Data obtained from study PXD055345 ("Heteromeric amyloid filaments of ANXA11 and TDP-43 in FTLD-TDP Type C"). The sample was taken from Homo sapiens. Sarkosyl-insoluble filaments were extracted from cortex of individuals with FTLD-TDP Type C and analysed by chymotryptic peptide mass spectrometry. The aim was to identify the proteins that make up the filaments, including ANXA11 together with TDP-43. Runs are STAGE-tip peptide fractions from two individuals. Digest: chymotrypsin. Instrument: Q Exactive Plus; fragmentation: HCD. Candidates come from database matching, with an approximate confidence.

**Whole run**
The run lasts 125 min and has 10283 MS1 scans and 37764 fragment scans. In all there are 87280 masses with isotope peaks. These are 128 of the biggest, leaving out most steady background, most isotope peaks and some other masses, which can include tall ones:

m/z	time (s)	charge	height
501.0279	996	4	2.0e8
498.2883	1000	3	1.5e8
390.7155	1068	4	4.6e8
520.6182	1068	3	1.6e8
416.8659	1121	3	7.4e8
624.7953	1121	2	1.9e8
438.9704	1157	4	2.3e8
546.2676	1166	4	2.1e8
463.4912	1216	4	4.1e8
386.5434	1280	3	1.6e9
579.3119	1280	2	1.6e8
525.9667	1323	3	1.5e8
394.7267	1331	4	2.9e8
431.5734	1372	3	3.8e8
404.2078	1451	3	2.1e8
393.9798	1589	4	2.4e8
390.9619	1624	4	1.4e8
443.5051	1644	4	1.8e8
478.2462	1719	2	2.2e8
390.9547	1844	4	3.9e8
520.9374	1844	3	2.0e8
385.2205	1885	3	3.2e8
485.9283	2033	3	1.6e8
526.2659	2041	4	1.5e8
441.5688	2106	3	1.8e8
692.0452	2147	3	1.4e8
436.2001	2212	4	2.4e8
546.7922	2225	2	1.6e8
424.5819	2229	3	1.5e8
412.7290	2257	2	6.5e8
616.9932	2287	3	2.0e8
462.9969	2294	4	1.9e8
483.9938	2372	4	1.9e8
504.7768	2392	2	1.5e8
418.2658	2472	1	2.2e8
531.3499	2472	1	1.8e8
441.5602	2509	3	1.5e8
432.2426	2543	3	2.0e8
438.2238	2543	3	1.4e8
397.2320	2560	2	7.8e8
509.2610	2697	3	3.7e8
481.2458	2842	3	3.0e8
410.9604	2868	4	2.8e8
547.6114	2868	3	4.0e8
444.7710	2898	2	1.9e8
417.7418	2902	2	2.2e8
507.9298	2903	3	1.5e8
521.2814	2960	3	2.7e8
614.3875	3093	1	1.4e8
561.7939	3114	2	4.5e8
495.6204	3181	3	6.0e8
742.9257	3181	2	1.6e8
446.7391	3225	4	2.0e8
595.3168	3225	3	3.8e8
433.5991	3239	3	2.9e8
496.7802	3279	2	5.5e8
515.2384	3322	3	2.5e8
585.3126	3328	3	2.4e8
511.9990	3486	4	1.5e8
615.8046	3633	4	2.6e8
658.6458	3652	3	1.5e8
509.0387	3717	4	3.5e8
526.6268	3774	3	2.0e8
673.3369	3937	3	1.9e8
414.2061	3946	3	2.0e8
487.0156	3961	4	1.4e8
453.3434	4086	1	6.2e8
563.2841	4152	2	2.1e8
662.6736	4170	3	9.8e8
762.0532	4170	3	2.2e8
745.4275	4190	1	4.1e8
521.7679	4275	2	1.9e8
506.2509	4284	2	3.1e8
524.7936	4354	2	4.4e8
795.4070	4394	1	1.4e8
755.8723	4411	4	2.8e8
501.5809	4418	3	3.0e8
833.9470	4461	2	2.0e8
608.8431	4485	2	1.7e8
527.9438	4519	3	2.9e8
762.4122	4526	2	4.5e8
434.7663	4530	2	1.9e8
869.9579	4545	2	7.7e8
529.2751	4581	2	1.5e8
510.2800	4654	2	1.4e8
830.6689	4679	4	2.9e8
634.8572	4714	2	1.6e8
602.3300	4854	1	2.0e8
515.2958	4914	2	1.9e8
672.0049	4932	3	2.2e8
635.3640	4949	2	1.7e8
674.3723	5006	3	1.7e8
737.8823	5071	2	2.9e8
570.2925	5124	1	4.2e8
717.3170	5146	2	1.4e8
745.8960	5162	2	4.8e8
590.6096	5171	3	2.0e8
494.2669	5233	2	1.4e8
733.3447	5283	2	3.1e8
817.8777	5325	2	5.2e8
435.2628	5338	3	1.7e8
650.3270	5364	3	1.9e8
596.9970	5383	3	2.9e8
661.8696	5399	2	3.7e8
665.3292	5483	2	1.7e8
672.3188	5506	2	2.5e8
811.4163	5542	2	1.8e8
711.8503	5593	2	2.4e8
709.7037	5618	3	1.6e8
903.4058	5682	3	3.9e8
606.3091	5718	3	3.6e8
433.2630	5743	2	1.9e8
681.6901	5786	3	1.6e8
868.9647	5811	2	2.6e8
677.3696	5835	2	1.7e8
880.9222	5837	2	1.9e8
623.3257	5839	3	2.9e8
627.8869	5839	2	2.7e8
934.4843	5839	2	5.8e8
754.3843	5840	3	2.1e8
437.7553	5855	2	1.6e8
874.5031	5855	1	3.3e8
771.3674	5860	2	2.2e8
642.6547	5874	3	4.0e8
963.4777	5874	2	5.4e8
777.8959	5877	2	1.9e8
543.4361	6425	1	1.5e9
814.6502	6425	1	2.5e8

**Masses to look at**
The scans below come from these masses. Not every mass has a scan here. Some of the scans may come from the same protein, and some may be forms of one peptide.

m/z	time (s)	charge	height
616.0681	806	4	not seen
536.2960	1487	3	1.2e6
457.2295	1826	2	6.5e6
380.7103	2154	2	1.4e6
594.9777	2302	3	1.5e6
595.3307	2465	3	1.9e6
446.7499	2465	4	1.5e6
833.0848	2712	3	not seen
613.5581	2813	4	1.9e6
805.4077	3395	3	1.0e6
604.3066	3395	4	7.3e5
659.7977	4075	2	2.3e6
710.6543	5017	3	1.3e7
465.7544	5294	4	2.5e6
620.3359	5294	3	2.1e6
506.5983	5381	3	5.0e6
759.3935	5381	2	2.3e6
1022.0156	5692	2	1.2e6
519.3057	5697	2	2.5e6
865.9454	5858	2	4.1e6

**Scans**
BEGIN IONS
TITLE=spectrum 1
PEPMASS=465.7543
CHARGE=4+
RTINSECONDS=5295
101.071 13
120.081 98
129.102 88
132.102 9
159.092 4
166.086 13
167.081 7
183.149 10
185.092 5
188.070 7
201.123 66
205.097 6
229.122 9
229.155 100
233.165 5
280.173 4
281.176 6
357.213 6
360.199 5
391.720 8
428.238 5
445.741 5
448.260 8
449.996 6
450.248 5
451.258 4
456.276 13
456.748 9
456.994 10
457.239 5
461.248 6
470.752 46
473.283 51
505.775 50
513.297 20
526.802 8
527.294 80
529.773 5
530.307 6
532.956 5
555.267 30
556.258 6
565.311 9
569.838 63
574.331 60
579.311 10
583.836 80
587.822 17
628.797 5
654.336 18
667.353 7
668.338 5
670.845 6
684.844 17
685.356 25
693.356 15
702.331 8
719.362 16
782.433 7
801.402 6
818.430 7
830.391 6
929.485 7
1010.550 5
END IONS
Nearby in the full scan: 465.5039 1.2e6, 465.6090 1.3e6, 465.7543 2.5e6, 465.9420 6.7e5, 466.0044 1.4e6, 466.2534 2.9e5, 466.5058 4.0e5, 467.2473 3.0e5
Suggested sequence: DLKVPRWDFQTGRQL with an M+1 precursor [very strong]
From: Pyruvate dehydrogenase phosphatase regulatory subunit, mitochondrial (PDPR, Q8NCN5)
Explained peaks: 101.071 = immonium Q | 120.081 = immonium F | 132.102 = y1 | 159.092 = immonium W | 201.123 = a2 | 229.122 = b2 | 357.213 = b3 | 448.260 = b7^2 | 461.248 = precursor-NH3^4 | 473.283 = y4 | 505.775 = b8^2 | 555.267 = internal PRWD | 574.331 = y5 | 579.311 = b9^2 | 693.356 = y11-H2O^2 | 702.331 = internal PRWDF | 830.391 = internal PRWDFQ | 1010.550 = b8

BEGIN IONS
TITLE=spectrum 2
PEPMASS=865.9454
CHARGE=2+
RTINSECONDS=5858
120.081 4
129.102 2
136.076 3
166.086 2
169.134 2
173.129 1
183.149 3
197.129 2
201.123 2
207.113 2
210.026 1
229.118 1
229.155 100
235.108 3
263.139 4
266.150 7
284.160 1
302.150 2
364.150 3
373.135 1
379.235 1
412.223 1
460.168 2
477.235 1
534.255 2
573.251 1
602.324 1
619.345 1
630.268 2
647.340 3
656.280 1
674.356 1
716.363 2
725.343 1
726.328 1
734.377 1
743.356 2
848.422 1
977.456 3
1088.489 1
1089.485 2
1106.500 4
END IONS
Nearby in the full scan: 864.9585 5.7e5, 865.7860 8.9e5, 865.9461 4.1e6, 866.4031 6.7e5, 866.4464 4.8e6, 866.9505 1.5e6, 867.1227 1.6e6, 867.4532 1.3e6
Suggested sequence: AYELGLSNEEPVSIPL [very strong]
From: Pyruvate dehydrogenase phosphatase regulatory subunit, mitochondrial (PDPR, Q8NCN5)
Explained peaks: 136.076 = immonium Y | 169.134 = internal PV-CO | 173.129 = internal LS-CO | 197.129 = internal PV | 201.123 = internal LS | 207.113 = a2 | 229.155 = y2 | 235.108 = b2 | 266.150 = internal PVS-H2O | 284.160 = internal PVS | 364.150 = b3 | 373.135 = internal NEE | 460.168 = internal SNEE | 477.235 = b4 | 534.255 = b5 | 619.345 = a6 | 647.340 = b6 | 716.363 = b7-H2O | 734.377 = b7 | 848.422 = b8 | 977.456 = b9 | 1088.489 = b10-H2O | 1106.500 = b10

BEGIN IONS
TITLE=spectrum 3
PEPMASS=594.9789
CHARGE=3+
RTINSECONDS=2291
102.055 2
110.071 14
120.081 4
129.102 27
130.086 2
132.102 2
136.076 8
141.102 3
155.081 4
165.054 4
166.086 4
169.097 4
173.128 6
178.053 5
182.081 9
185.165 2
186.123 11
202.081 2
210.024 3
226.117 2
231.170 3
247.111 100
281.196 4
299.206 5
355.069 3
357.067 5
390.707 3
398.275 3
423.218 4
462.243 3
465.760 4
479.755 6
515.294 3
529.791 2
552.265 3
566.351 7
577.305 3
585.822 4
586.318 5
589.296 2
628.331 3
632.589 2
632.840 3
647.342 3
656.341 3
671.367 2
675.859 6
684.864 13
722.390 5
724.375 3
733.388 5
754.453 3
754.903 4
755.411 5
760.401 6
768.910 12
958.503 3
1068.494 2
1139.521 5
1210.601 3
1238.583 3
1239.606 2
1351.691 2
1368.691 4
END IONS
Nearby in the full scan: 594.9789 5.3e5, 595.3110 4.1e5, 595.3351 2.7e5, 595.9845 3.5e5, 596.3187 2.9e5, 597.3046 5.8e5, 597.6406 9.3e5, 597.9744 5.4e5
Suggested sequence: GKIVAERPGTNSTGPAPM [strong]
From: Transcription intermediary factor 1-beta (TRIM28, Q13263)
Explained peaks: 102.055 = immonium E | 141.102 = b3-H2O^2 | 155.081 = internal PG | 169.097 = b2-NH3 | 186.123 = b2 | 202.081 = internal NS | 226.117 = internal GPA | 247.111 = y2 | 281.196 = b3-H2O | 299.206 = b3 | 398.275 = b4 | 589.296 = precursor-NH3^3 | 647.342 = b13-H2O^2 | 675.859 = b14-H2O^2 | 684.864 = b14^2 | 724.375 = b15-H2O^2 | 733.388 = b15^2 | 754.453 = b7 | 760.401 = b16-NH3^2 | 768.910 = b16^2 | 1351.691 = b14-NH3

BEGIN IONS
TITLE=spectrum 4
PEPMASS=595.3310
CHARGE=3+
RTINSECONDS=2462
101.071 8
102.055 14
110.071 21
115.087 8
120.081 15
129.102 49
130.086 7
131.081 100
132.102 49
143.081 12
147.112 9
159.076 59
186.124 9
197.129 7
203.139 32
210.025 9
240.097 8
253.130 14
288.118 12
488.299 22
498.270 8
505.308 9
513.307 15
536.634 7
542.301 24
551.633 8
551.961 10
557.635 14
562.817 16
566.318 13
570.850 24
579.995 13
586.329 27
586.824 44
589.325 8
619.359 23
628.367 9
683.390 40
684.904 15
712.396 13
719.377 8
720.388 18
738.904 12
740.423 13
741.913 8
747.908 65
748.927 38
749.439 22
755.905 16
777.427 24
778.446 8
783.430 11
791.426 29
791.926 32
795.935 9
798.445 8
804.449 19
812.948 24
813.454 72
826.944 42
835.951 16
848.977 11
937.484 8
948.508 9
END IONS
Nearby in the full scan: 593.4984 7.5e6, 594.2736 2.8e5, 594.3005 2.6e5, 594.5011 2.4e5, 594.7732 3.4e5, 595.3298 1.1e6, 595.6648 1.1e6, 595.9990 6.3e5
Suggested sequence: SAEQLDRIQRNKAAAL [very strong]
From: Uracil-DNA glycosylase (UNG, P13051)
Explained peaks: 101.071 = immonium Q | 102.055 = immonium E | 115.087 = internal AA-CO | 131.081 = a2 | 132.102 = y1 | 143.081 = internal AA | 159.076 = b2 | 203.139 = y2 | 288.118 = b3 | 566.318 = y15^3 | 570.850 = y10^2 | 589.325 = precursor-H2O^3 | 619.359 = y11-H2O^2 | 628.367 = y11^2 | 684.904 = y12^2 | 720.388 = b12^2 | 740.423 = y13-NH3^2 | 748.927 = y13^2 | 755.905 = b13^2 | 791.426 = b14^2 | 791.926 = b14^2 13C | 804.449 = y14-H2O^2 | 813.454 = y14^2 | 826.944 = b15^2 | 848.977 = y15^2

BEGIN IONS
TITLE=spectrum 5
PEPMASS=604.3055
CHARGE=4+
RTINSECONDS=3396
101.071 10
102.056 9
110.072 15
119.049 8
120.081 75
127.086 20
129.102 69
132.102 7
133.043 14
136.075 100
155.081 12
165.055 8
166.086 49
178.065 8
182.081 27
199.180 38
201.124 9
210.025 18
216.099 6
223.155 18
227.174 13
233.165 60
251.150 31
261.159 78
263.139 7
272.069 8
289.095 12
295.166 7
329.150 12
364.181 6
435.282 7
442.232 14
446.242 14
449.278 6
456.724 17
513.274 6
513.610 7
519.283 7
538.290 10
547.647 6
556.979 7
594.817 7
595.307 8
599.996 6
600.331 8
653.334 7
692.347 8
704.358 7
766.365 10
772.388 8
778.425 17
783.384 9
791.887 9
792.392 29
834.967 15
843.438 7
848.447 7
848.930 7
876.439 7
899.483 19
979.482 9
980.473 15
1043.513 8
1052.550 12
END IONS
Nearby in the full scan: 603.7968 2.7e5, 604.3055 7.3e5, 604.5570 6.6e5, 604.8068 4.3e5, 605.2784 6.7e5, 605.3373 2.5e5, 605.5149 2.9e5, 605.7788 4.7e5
Suggested sequence: VKKGQVTGVETDKGQIEC(+57.02)QYF [strong]
From: Pyruvate dehydrogenase phosphatase regulatory subunit, mitochondrial (PDPR, Q8NCN5)
Explained peaks: 101.071 = immonium Q | 102.056 = immonium E | 120.081 = immonium F | 133.043 = immonium C(cam) | 136.075 = immonium Y | 166.086 = y1 | 329.150 = y2 | 449.278 = b9^2 | 519.283 = b15^3 | 556.979 = b16^3 | 599.996 = b17^3 | 600.331 = b17^3 13C | 653.334 = b18^3 | 772.388 = y20^3 | 778.425 = b15^2 | 834.967 = b16^2 | 899.483 = b17^2 | 1043.513 = b19^2

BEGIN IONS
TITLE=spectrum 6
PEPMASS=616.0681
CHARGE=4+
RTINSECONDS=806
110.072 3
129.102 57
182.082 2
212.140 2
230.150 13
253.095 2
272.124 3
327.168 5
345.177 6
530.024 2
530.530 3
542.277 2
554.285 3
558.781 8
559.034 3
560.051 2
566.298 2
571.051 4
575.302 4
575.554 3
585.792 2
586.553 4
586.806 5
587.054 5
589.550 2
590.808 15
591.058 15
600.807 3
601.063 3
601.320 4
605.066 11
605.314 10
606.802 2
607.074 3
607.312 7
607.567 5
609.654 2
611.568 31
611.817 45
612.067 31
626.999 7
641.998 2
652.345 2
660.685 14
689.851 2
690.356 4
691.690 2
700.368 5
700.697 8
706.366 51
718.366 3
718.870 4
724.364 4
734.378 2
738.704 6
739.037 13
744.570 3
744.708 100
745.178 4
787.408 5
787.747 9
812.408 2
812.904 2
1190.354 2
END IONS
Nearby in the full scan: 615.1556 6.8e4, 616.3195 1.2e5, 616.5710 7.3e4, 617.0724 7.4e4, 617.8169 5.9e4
Suggested sequence: TKDHTVRSTGPAKSRDGERTVY [very strong]
From: Transcription intermediary factor 1-beta (TRIM28, Q13263)
Explained peaks: 110.072 = immonium H | 182.082 = y1 | 212.140 = b2-H2O | 230.150 = b2 | 253.095 = internal DH | 327.168 = b3-H2O | 345.177 = b3 | 530.024 = y19^4 | 542.277 = b10^2 | 558.781 = y20^4 | 559.034 = y20^4 13C | 590.808 = b11^2 | 611.568 = precursor-H2O^4 | 611.817 = precursor-NH3^4 | 612.067 = precursor-NH3^4 13C | 626.999 = y17^3 | 641.998 = b18^3 | 660.685 = y18^3 | 689.851 = y12^2 | 690.356 = y12^2 13C | 706.366 = y19^3 | 718.366 = y13^2 | 718.870 = y13^2 13C | 724.364 = y6 | 744.708 = y20^3 | 787.408 = y21^3 | 787.747 = y21^3 13C | 812.408 = y15^2 | 812.904 = y15^2 13C

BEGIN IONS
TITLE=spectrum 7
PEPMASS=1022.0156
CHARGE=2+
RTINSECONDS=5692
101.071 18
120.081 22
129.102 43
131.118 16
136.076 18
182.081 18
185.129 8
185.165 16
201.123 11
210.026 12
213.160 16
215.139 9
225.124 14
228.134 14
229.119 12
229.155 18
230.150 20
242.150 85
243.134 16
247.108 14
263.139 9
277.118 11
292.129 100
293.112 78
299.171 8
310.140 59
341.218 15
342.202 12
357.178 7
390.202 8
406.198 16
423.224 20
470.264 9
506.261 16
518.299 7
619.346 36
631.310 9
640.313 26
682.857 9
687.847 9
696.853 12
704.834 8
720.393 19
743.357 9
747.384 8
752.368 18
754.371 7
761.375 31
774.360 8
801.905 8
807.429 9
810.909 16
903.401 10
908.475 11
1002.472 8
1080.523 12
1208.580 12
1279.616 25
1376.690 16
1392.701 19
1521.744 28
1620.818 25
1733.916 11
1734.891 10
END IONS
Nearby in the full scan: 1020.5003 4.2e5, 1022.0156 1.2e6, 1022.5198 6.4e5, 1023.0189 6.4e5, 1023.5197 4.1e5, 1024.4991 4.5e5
Suggested sequence: TKFEITSTGDQALEVLQY [very strong]
From: Pyruvate dehydrogenase phosphatase regulatory subunit, mitochondrial (PDPR, Q8NCN5)
Explained peaks: 101.071 = immonium Q | 120.081 = immonium F | 136.076 = immonium Y | 182.081 = y1 | 185.129 = internal AL | 185.165 = internal VL-CO | 201.123 = internal EV-CO | 213.160 = internal VL | 215.139 = internal IT | 225.124 = internal EI-H2O | 229.119 = internal EV | 230.150 = b2 | 242.150 = internal LQ | 243.134 = internal EI | 277.118 = internal FE | 292.129 = y2-H2O | 293.112 = y2-NH3 | 310.140 = y2 | 341.218 = internal VLQ | 342.202 = internal LEV | 390.202 = internal FEI | 406.198 = y3-NH3 | 423.224 = y3 | 470.264 = internal EVLQ | 506.261 = b4 | 518.299 = internal KFEI | 619.346 = b5 | 631.310 = b12-H2O^2 | 640.313 = b12^2 | 687.847 = b13-H2O^2 | 696.853 = b13^2 | 720.393 = b6 | 752.368 = b14-H2O^2 | 761.375 = b14^2 | 801.905 = b15-H2O^2 | 807.429 = b7 | 810.909 = b15^2 | 908.475 = b8 | 1080.523 = b10 | 1208.580 = b11 | 1279.616 = b12 | 1392.701 = b13 | 1521.744 = b14 | 1620.818 = b15

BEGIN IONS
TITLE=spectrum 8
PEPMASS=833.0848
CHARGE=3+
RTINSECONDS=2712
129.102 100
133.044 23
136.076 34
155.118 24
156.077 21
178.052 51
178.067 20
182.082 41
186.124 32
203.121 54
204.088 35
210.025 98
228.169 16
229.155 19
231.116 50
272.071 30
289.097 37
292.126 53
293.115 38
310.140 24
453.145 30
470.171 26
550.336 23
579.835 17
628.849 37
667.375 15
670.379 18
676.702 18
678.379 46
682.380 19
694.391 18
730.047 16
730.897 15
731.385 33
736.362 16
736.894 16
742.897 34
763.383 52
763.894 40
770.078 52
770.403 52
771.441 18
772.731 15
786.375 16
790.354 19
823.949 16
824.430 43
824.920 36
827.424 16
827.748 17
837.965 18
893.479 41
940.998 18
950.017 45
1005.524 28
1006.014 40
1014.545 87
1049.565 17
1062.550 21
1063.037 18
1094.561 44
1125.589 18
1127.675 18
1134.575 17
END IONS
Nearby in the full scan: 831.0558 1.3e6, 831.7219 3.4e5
Suggested sequence: VMVKKGQVTGVETDKGQIEC(+57.02)QY [strong]
From: Pyruvate dehydrogenase phosphatase regulatory subunit, mitochondrial (PDPR, Q8NCN5)
Explained peaks: 133.044 = immonium C(cam) | 136.076 = immonium Y | 182.082 = y1 | 203.121 = a2 | 231.116 = b2 | 293.115 = y2-NH3 | 310.140 = y2 | 453.145 = y3-NH3 | 470.171 = y3 | 628.849 = b12^2 | 670.379 = b13-H2O^2 | 736.894 = b14^2 | 893.479 = b17^2 | 950.017 = b18^2 | 1014.545 = b19^2 | 1094.561 = b20^2 | 1127.675 = b11

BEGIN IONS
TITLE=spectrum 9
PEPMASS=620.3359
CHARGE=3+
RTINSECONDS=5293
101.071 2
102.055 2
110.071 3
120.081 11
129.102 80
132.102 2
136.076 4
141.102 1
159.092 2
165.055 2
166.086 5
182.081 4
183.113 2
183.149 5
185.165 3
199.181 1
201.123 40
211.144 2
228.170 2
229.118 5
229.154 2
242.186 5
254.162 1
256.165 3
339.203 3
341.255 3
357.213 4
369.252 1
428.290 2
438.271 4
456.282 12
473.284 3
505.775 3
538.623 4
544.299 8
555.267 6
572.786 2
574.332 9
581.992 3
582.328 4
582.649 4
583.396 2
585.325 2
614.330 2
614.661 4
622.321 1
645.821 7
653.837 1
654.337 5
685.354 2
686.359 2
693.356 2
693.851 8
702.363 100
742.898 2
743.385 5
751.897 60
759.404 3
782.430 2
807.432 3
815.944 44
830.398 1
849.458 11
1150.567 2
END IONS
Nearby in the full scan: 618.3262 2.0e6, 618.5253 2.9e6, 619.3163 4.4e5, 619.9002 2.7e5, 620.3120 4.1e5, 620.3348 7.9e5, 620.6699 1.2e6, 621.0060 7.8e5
Suggested sequence: DLKVPRWDFQTGRQL [very strong]
From: Pyruvate dehydrogenase phosphatase regulatory subunit, mitochondrial (PDPR, Q8NCN5)
Explained peaks: 101.071 = immonium Q | 120.081 = immonium F | 132.102 = y1 | 159.092 = immonium W | 201.123 = a2 | 228.170 = internal KV | 229.118 = b2 | 242.186 = internal LK | 254.162 = internal PR | 339.203 = b3-H2O | 341.255 = internal LKV | 357.213 = b3 | 428.290 = a4 | 438.271 = b4-H2O | 456.282 = b4 | 473.284 = y4 | 505.775 = b8^2 | 544.299 = y13^3 | 555.267 = internal PRWD | 574.332 = y5 | 581.992 = y14^3 | 582.328 = y14^3 13C | 614.330 = precursor-H2O^3 | 614.661 = precursor-NH3^3 | 653.837 = y10^2 | 693.356 = y11-H2O^2 | 702.363 = y11^2 | 742.898 = y12-H2O^2 | 743.385 = y12-NH3^2 | 751.897 = y12^2 | 807.432 = y13-NH3^2 | 815.944 = y13^2 | 830.398 = internal PRWDFQ | 849.458 = y7 | 1150.567 = y9

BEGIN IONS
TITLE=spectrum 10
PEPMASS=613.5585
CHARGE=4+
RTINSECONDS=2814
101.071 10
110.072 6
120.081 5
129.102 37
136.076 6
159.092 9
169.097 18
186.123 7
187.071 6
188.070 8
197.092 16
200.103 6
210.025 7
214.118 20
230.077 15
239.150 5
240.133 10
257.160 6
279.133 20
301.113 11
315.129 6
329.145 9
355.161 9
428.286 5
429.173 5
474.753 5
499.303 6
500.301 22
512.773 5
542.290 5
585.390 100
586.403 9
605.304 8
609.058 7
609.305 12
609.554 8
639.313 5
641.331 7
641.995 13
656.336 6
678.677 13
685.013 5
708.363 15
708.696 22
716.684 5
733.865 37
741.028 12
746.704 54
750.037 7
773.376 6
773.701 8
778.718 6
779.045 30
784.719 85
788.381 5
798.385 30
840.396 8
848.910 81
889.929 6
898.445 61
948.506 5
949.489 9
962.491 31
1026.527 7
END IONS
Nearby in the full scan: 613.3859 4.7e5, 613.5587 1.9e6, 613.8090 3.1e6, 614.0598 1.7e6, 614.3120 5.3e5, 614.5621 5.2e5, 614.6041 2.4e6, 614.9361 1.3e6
Suggested sequence: VNDAQKVTEGQQERLERQHW [very strong]
From: Transcription intermediary factor 1-beta (TRIM28, Q13263)
Explained peaks: 101.071 = immonium Q | 110.072 = immonium H | 159.092 = immonium W | 186.123 = a2 | 187.071 = internal DA | 197.092 = b2-NH3 | 200.103 = internal AQ | 214.118 = b2 | 230.077 = internal ND | 257.160 = internal QK | 301.113 = internal NDA | 315.129 = internal DAQ | 329.145 = b3 | 429.173 = internal NDAQ | 512.773 = y7^2 | 609.058 = precursor-H2O^4 | 609.305 = b16^3 | 639.313 = b6-NH3 | 641.331 = y9^2 | 641.995 = y15^3 | 656.336 = b6 | 708.363 = y17^3 | 708.696 = y17^3 13C | 733.865 = y11^2 | 746.704 = y18^3 | 784.719 = y19^3 | 798.385 = y12^2 | 840.396 = y13-NH3^2 | 848.910 = y13^2 | 889.929 = y14-NH3^2 | 898.445 = y14^2 | 962.491 = y15^2 | 1026.527 = y16^2

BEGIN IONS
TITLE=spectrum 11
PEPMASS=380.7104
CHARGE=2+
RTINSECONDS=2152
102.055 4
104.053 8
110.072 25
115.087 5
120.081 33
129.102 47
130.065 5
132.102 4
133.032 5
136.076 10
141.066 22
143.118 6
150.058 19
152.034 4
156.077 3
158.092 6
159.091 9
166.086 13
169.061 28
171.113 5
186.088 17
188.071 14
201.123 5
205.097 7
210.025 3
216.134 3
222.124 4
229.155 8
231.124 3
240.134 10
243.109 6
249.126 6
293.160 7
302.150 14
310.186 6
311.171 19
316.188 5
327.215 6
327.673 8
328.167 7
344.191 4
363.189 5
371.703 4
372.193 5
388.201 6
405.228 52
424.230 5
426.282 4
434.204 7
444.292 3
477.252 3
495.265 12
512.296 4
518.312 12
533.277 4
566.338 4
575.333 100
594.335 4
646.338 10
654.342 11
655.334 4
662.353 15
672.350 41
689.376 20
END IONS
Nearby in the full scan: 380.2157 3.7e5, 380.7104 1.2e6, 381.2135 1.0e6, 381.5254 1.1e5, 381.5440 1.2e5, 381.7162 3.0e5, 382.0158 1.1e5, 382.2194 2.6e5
Suggested sequence: ANGIRVM [very strong]
From: Pyruvate dehydrogenase phosphatase regulatory subunit, mitochondrial (PDPR, Q8NCN5)
Explained peaks: 104.053 = immonium M | 143.118 = internal GI-CO | 150.058 = y1 | 158.092 = a2 | 169.061 = b2-NH3 | 171.113 = internal GI | 186.088 = b2 | 243.109 = b3 | 249.126 = y2 | 327.215 = internal GIR | 371.703 = precursor-H2O^2 | 372.193 = precursor-NH3^2 | 388.201 = y3-NH3 | 405.228 = y3 | 426.282 = internal GIRV | 495.265 = b5-NH3 | 512.296 = b5 | 518.312 = y4 | 575.333 = y5 | 594.335 = b6-NH3 | 672.350 = y6-NH3 | 689.376 = y6

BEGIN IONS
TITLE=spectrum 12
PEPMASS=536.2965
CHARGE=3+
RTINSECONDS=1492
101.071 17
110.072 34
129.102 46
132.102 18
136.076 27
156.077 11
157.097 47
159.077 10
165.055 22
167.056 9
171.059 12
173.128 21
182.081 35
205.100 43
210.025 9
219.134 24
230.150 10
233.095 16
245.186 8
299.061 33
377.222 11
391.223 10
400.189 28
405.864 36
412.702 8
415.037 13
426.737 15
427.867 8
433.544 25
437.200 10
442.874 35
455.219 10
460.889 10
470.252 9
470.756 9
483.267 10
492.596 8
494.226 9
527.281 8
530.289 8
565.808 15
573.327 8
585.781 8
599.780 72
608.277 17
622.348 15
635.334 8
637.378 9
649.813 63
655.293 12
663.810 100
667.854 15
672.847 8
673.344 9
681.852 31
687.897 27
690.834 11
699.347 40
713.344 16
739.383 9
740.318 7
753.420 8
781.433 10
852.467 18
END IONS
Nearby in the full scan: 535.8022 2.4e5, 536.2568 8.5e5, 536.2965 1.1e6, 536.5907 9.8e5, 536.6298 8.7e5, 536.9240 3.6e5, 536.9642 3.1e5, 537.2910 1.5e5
Suggested sequence: TMTKIQKHQEHIL [very strong]
From: Transcription intermediary factor 1-beta (TRIM28, Q13263)
Explained peaks: 101.071 = immonium Q | 110.072 = immonium H | 132.102 = y1 | 205.100 = a2 | 233.095 = b2 | 245.186 = y2 | 530.289 = precursor-H2O^3 | 573.327 = y9^2 | 637.378 = y10^2 | 672.847 = b11-H2O^2 | 673.344 = b11-NH3^2 | 681.852 = b11^2 | 687.897 = y11^2 | 753.420 = y12^2

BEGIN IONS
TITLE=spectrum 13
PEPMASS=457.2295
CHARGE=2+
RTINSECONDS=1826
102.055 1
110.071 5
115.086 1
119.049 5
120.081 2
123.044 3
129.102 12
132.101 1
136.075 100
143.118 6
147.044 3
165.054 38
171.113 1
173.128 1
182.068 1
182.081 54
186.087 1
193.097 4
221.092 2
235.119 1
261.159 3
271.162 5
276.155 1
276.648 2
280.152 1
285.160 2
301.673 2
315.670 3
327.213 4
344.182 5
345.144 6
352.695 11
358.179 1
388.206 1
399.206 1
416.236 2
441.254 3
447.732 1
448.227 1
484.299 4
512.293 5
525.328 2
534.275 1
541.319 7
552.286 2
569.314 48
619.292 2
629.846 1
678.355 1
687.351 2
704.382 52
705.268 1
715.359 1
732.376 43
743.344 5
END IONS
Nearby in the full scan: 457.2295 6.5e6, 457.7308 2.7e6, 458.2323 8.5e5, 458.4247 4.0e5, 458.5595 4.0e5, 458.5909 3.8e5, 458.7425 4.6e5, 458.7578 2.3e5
Suggested sequence: GIRNAGYY [very strong]
From: Pyruvate dehydrogenase phosphatase regulatory subunit, mitochondrial (PDPR, Q8NCN5)
Explained peaks: 136.075 = immonium Y | 143.118 = a2 | 171.113 = b2 | 182.081 = y1 | 186.087 = internal NA | 193.097 = internal GY-CO | 221.092 = internal GY | 276.155 = b6-H2O^2 | 276.648 = b6-NH3^2 | 285.160 = b6^2 | 327.213 = b3 | 345.144 = y2 | 358.179 = b7-NH3^2 | 399.206 = internal RNAG | 441.254 = b4 | 448.227 = precursor-H2O^2 | 484.299 = a5 | 512.293 = b5 | 541.319 = a6 | 552.286 = b6-NH3 | 569.314 = b6 | 704.382 = a7 | 732.376 = b7 | 743.344 = y6

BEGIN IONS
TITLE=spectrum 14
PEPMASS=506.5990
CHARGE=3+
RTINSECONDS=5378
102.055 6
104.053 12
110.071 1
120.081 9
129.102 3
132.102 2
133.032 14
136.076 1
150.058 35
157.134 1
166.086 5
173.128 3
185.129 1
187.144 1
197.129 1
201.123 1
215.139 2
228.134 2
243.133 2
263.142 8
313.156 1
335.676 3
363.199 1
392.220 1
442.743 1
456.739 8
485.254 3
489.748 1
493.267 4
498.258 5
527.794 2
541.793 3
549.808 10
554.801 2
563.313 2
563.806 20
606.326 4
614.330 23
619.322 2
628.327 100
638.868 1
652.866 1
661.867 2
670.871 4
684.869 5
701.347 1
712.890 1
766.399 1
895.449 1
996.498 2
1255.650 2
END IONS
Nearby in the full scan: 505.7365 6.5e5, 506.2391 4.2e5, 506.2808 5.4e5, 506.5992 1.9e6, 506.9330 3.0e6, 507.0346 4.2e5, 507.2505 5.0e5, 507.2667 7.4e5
Suggested sequence: RRMPELETLEIM [very strong]
From: Pyruvate dehydrogenase phosphatase regulatory subunit, mitochondrial (PDPR, Q8NCN5)
Explained peaks: 102.055 = immonium E | 104.053 = immonium M | 150.058 = y1 | 187.144 = internal TL-CO | 197.129 = internal TL-H2O | 215.139 = internal TL | 243.133 = internal EL | 263.142 = y2 | 335.676 = b5^2 | 392.220 = b6^2 | 456.739 = b7^2 | 498.258 = b8-H2O^2 | 554.801 = b9-H2O^2 | 563.806 = b9^2 | 619.322 = b10-H2O^2 | 628.327 = b10^2 | 684.869 = b11^2 | 766.399 = b6-NH3 | 895.449 = b7-NH3 | 996.498 = b8-NH3 | 1255.650 = b10

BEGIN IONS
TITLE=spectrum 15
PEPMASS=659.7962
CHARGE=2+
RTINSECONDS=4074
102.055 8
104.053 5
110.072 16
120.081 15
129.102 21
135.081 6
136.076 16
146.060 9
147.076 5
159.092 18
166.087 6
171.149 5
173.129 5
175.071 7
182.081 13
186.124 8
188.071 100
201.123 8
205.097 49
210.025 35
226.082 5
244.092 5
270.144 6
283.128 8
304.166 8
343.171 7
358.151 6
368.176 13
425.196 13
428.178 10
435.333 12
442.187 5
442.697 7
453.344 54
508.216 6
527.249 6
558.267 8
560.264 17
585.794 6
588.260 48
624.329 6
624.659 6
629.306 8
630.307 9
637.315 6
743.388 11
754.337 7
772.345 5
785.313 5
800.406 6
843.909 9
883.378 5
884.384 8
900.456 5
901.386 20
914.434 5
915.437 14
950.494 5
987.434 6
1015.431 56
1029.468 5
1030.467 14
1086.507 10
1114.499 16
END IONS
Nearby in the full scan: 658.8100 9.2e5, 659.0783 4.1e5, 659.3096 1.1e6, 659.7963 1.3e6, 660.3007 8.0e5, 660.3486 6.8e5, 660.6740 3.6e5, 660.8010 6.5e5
Suggested sequence: MVHGYPSENVW [very strong]
From: Pyruvate dehydrogenase phosphatase regulatory subunit, mitochondrial (PDPR, Q8NCN5)
Explained peaks: 102.055 = immonium E | 104.053 = immonium M | 110.072 = immonium H | 136.076 = immonium Y | 159.092 = immonium W | 205.097 = y1 | 304.166 = y2 | 358.151 = internal HGY | 368.176 = b3 | 425.196 = b4 | 428.178 = internal PSEN | 508.216 = b9^2 | 527.249 = internal PSENV | 560.264 = a5 | 588.260 = b5 | 754.337 = b7-H2O | 772.345 = b7 | 883.378 = b8-H2O | 901.386 = b8 | 987.434 = a9 | 1015.431 = b9 | 1086.507 = a10 | 1114.499 = b10
Another precursor seems to contribute: SSLDGDLAGRYY, charge 2, m/z 658.81; its peaks: 175.071 = b2 | 182.081 = y1 | 558.267 = y4 | 629.306 = y5 | 914.434 = y8 | 1029.468 = y9

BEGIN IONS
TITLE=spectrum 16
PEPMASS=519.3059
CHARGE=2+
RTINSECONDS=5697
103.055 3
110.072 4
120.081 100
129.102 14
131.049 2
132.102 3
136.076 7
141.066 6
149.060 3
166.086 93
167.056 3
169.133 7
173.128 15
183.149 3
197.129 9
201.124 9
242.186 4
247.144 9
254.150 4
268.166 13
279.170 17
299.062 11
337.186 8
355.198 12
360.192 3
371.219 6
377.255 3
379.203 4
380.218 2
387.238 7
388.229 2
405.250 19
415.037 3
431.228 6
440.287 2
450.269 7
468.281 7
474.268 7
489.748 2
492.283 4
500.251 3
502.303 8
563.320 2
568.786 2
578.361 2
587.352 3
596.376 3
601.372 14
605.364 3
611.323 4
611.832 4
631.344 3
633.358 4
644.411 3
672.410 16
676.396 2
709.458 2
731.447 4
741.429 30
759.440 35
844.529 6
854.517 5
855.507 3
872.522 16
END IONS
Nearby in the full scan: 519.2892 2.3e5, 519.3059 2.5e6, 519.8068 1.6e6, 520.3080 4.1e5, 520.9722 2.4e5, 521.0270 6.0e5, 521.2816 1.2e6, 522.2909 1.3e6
Suggested sequence: KLYPVASLF [very strong]
From: Pyruvate dehydrogenase phosphatase regulatory subunit, mitochondrial (PDPR, Q8NCN5)
Explained peaks: 120.081 = immonium F | 136.076 = immonium Y | 166.086 = y1 | 169.133 = internal PV-CO | 173.128 = internal SL-CO | 197.129 = internal PV | 201.124 = internal SL | 242.186 = b2 | 268.166 = internal PVA | 279.170 = y2 | 355.198 = internal PVAS | 360.192 = internal YPV | 371.219 = b7-H2O^2 | 377.255 = a3 | 380.218 = b7^2 | 387.238 = b3-H2O | 388.229 = b3-NH3 | 405.250 = b3 | 431.228 = internal YPVA | 468.281 = internal PVASL | 502.303 = b4 | 601.372 = b5 | 633.358 = y6 | 644.411 = a6 | 672.410 = b6 | 731.447 = a7 | 741.429 = b7-H2O | 759.440 = b7 | 844.529 = a8 | 854.517 = b8-H2O | 855.507 = b8-NH3 | 872.522 = b8

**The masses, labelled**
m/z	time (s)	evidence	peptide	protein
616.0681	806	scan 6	TKDHTVRSTGPAKSRDGERTVY	TRIM28
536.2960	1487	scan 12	TMTKIQKHQEHIL	TRIM28
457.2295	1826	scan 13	GIRNAGYY	PDPR
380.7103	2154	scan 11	ANGIRVM	PDPR
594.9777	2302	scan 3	GKIVAERPGTNSTGPAPM	TRIM28
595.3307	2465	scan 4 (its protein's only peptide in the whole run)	SAEQLDRIQRNKAAAL	UNG (rests on one peptide)
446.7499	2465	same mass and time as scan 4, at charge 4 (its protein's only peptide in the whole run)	SAEQLDRIQRNKAAAL	UNG (rests on one peptide)
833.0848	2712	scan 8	VMVKKGQVTGVETDKGQIEC(+57.02)QY	PDPR
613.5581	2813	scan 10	VNDAQKVTEGQQERLERQHW	TRIM28
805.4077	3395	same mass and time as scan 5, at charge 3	VKKGQVTGVETDKGQIEC(+57.02)QYF	PDPR
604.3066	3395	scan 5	VKKGQVTGVETDKGQIEC(+57.02)QYF	PDPR
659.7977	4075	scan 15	MVHGYPSENVW	PDPR
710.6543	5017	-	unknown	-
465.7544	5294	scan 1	DLKVPRWDFQTGRQL with an M+1 precursor	PDPR
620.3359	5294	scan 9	DLKVPRWDFQTGRQL	PDPR
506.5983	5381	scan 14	RRMPELETLEIM	PDPR
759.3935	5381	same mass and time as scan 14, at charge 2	RRMPELETLEIM	PDPR
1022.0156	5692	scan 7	TKFEITSTGDQALEVLQY	PDPR
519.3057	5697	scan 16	KLYPVASLF	PDPR
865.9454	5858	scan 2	AYELGLSNEEPVSIPL	PDPR

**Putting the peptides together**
- Scans 1, 2, 5, 7, 8, 9, 11, 13, 14, 15 and 16: 10 peptides of Pyruvate dehydrogenase phosphatase regulatory subunit, mitochondrial (PDPR, Q8NCN5). These scans cover residues 215-237, 245-260, 341-352, 403-413, 443-457, 530-547, 661-667, 701-708 and 854-862 of its 879 residues.
- Scans 3, 6, 10 and 12: 4 peptides of Transcription intermediary factor 1-beta (TRIM28, Q13263). These scans cover residues 187-208, 314-346 and 406-423 of its 835 residues.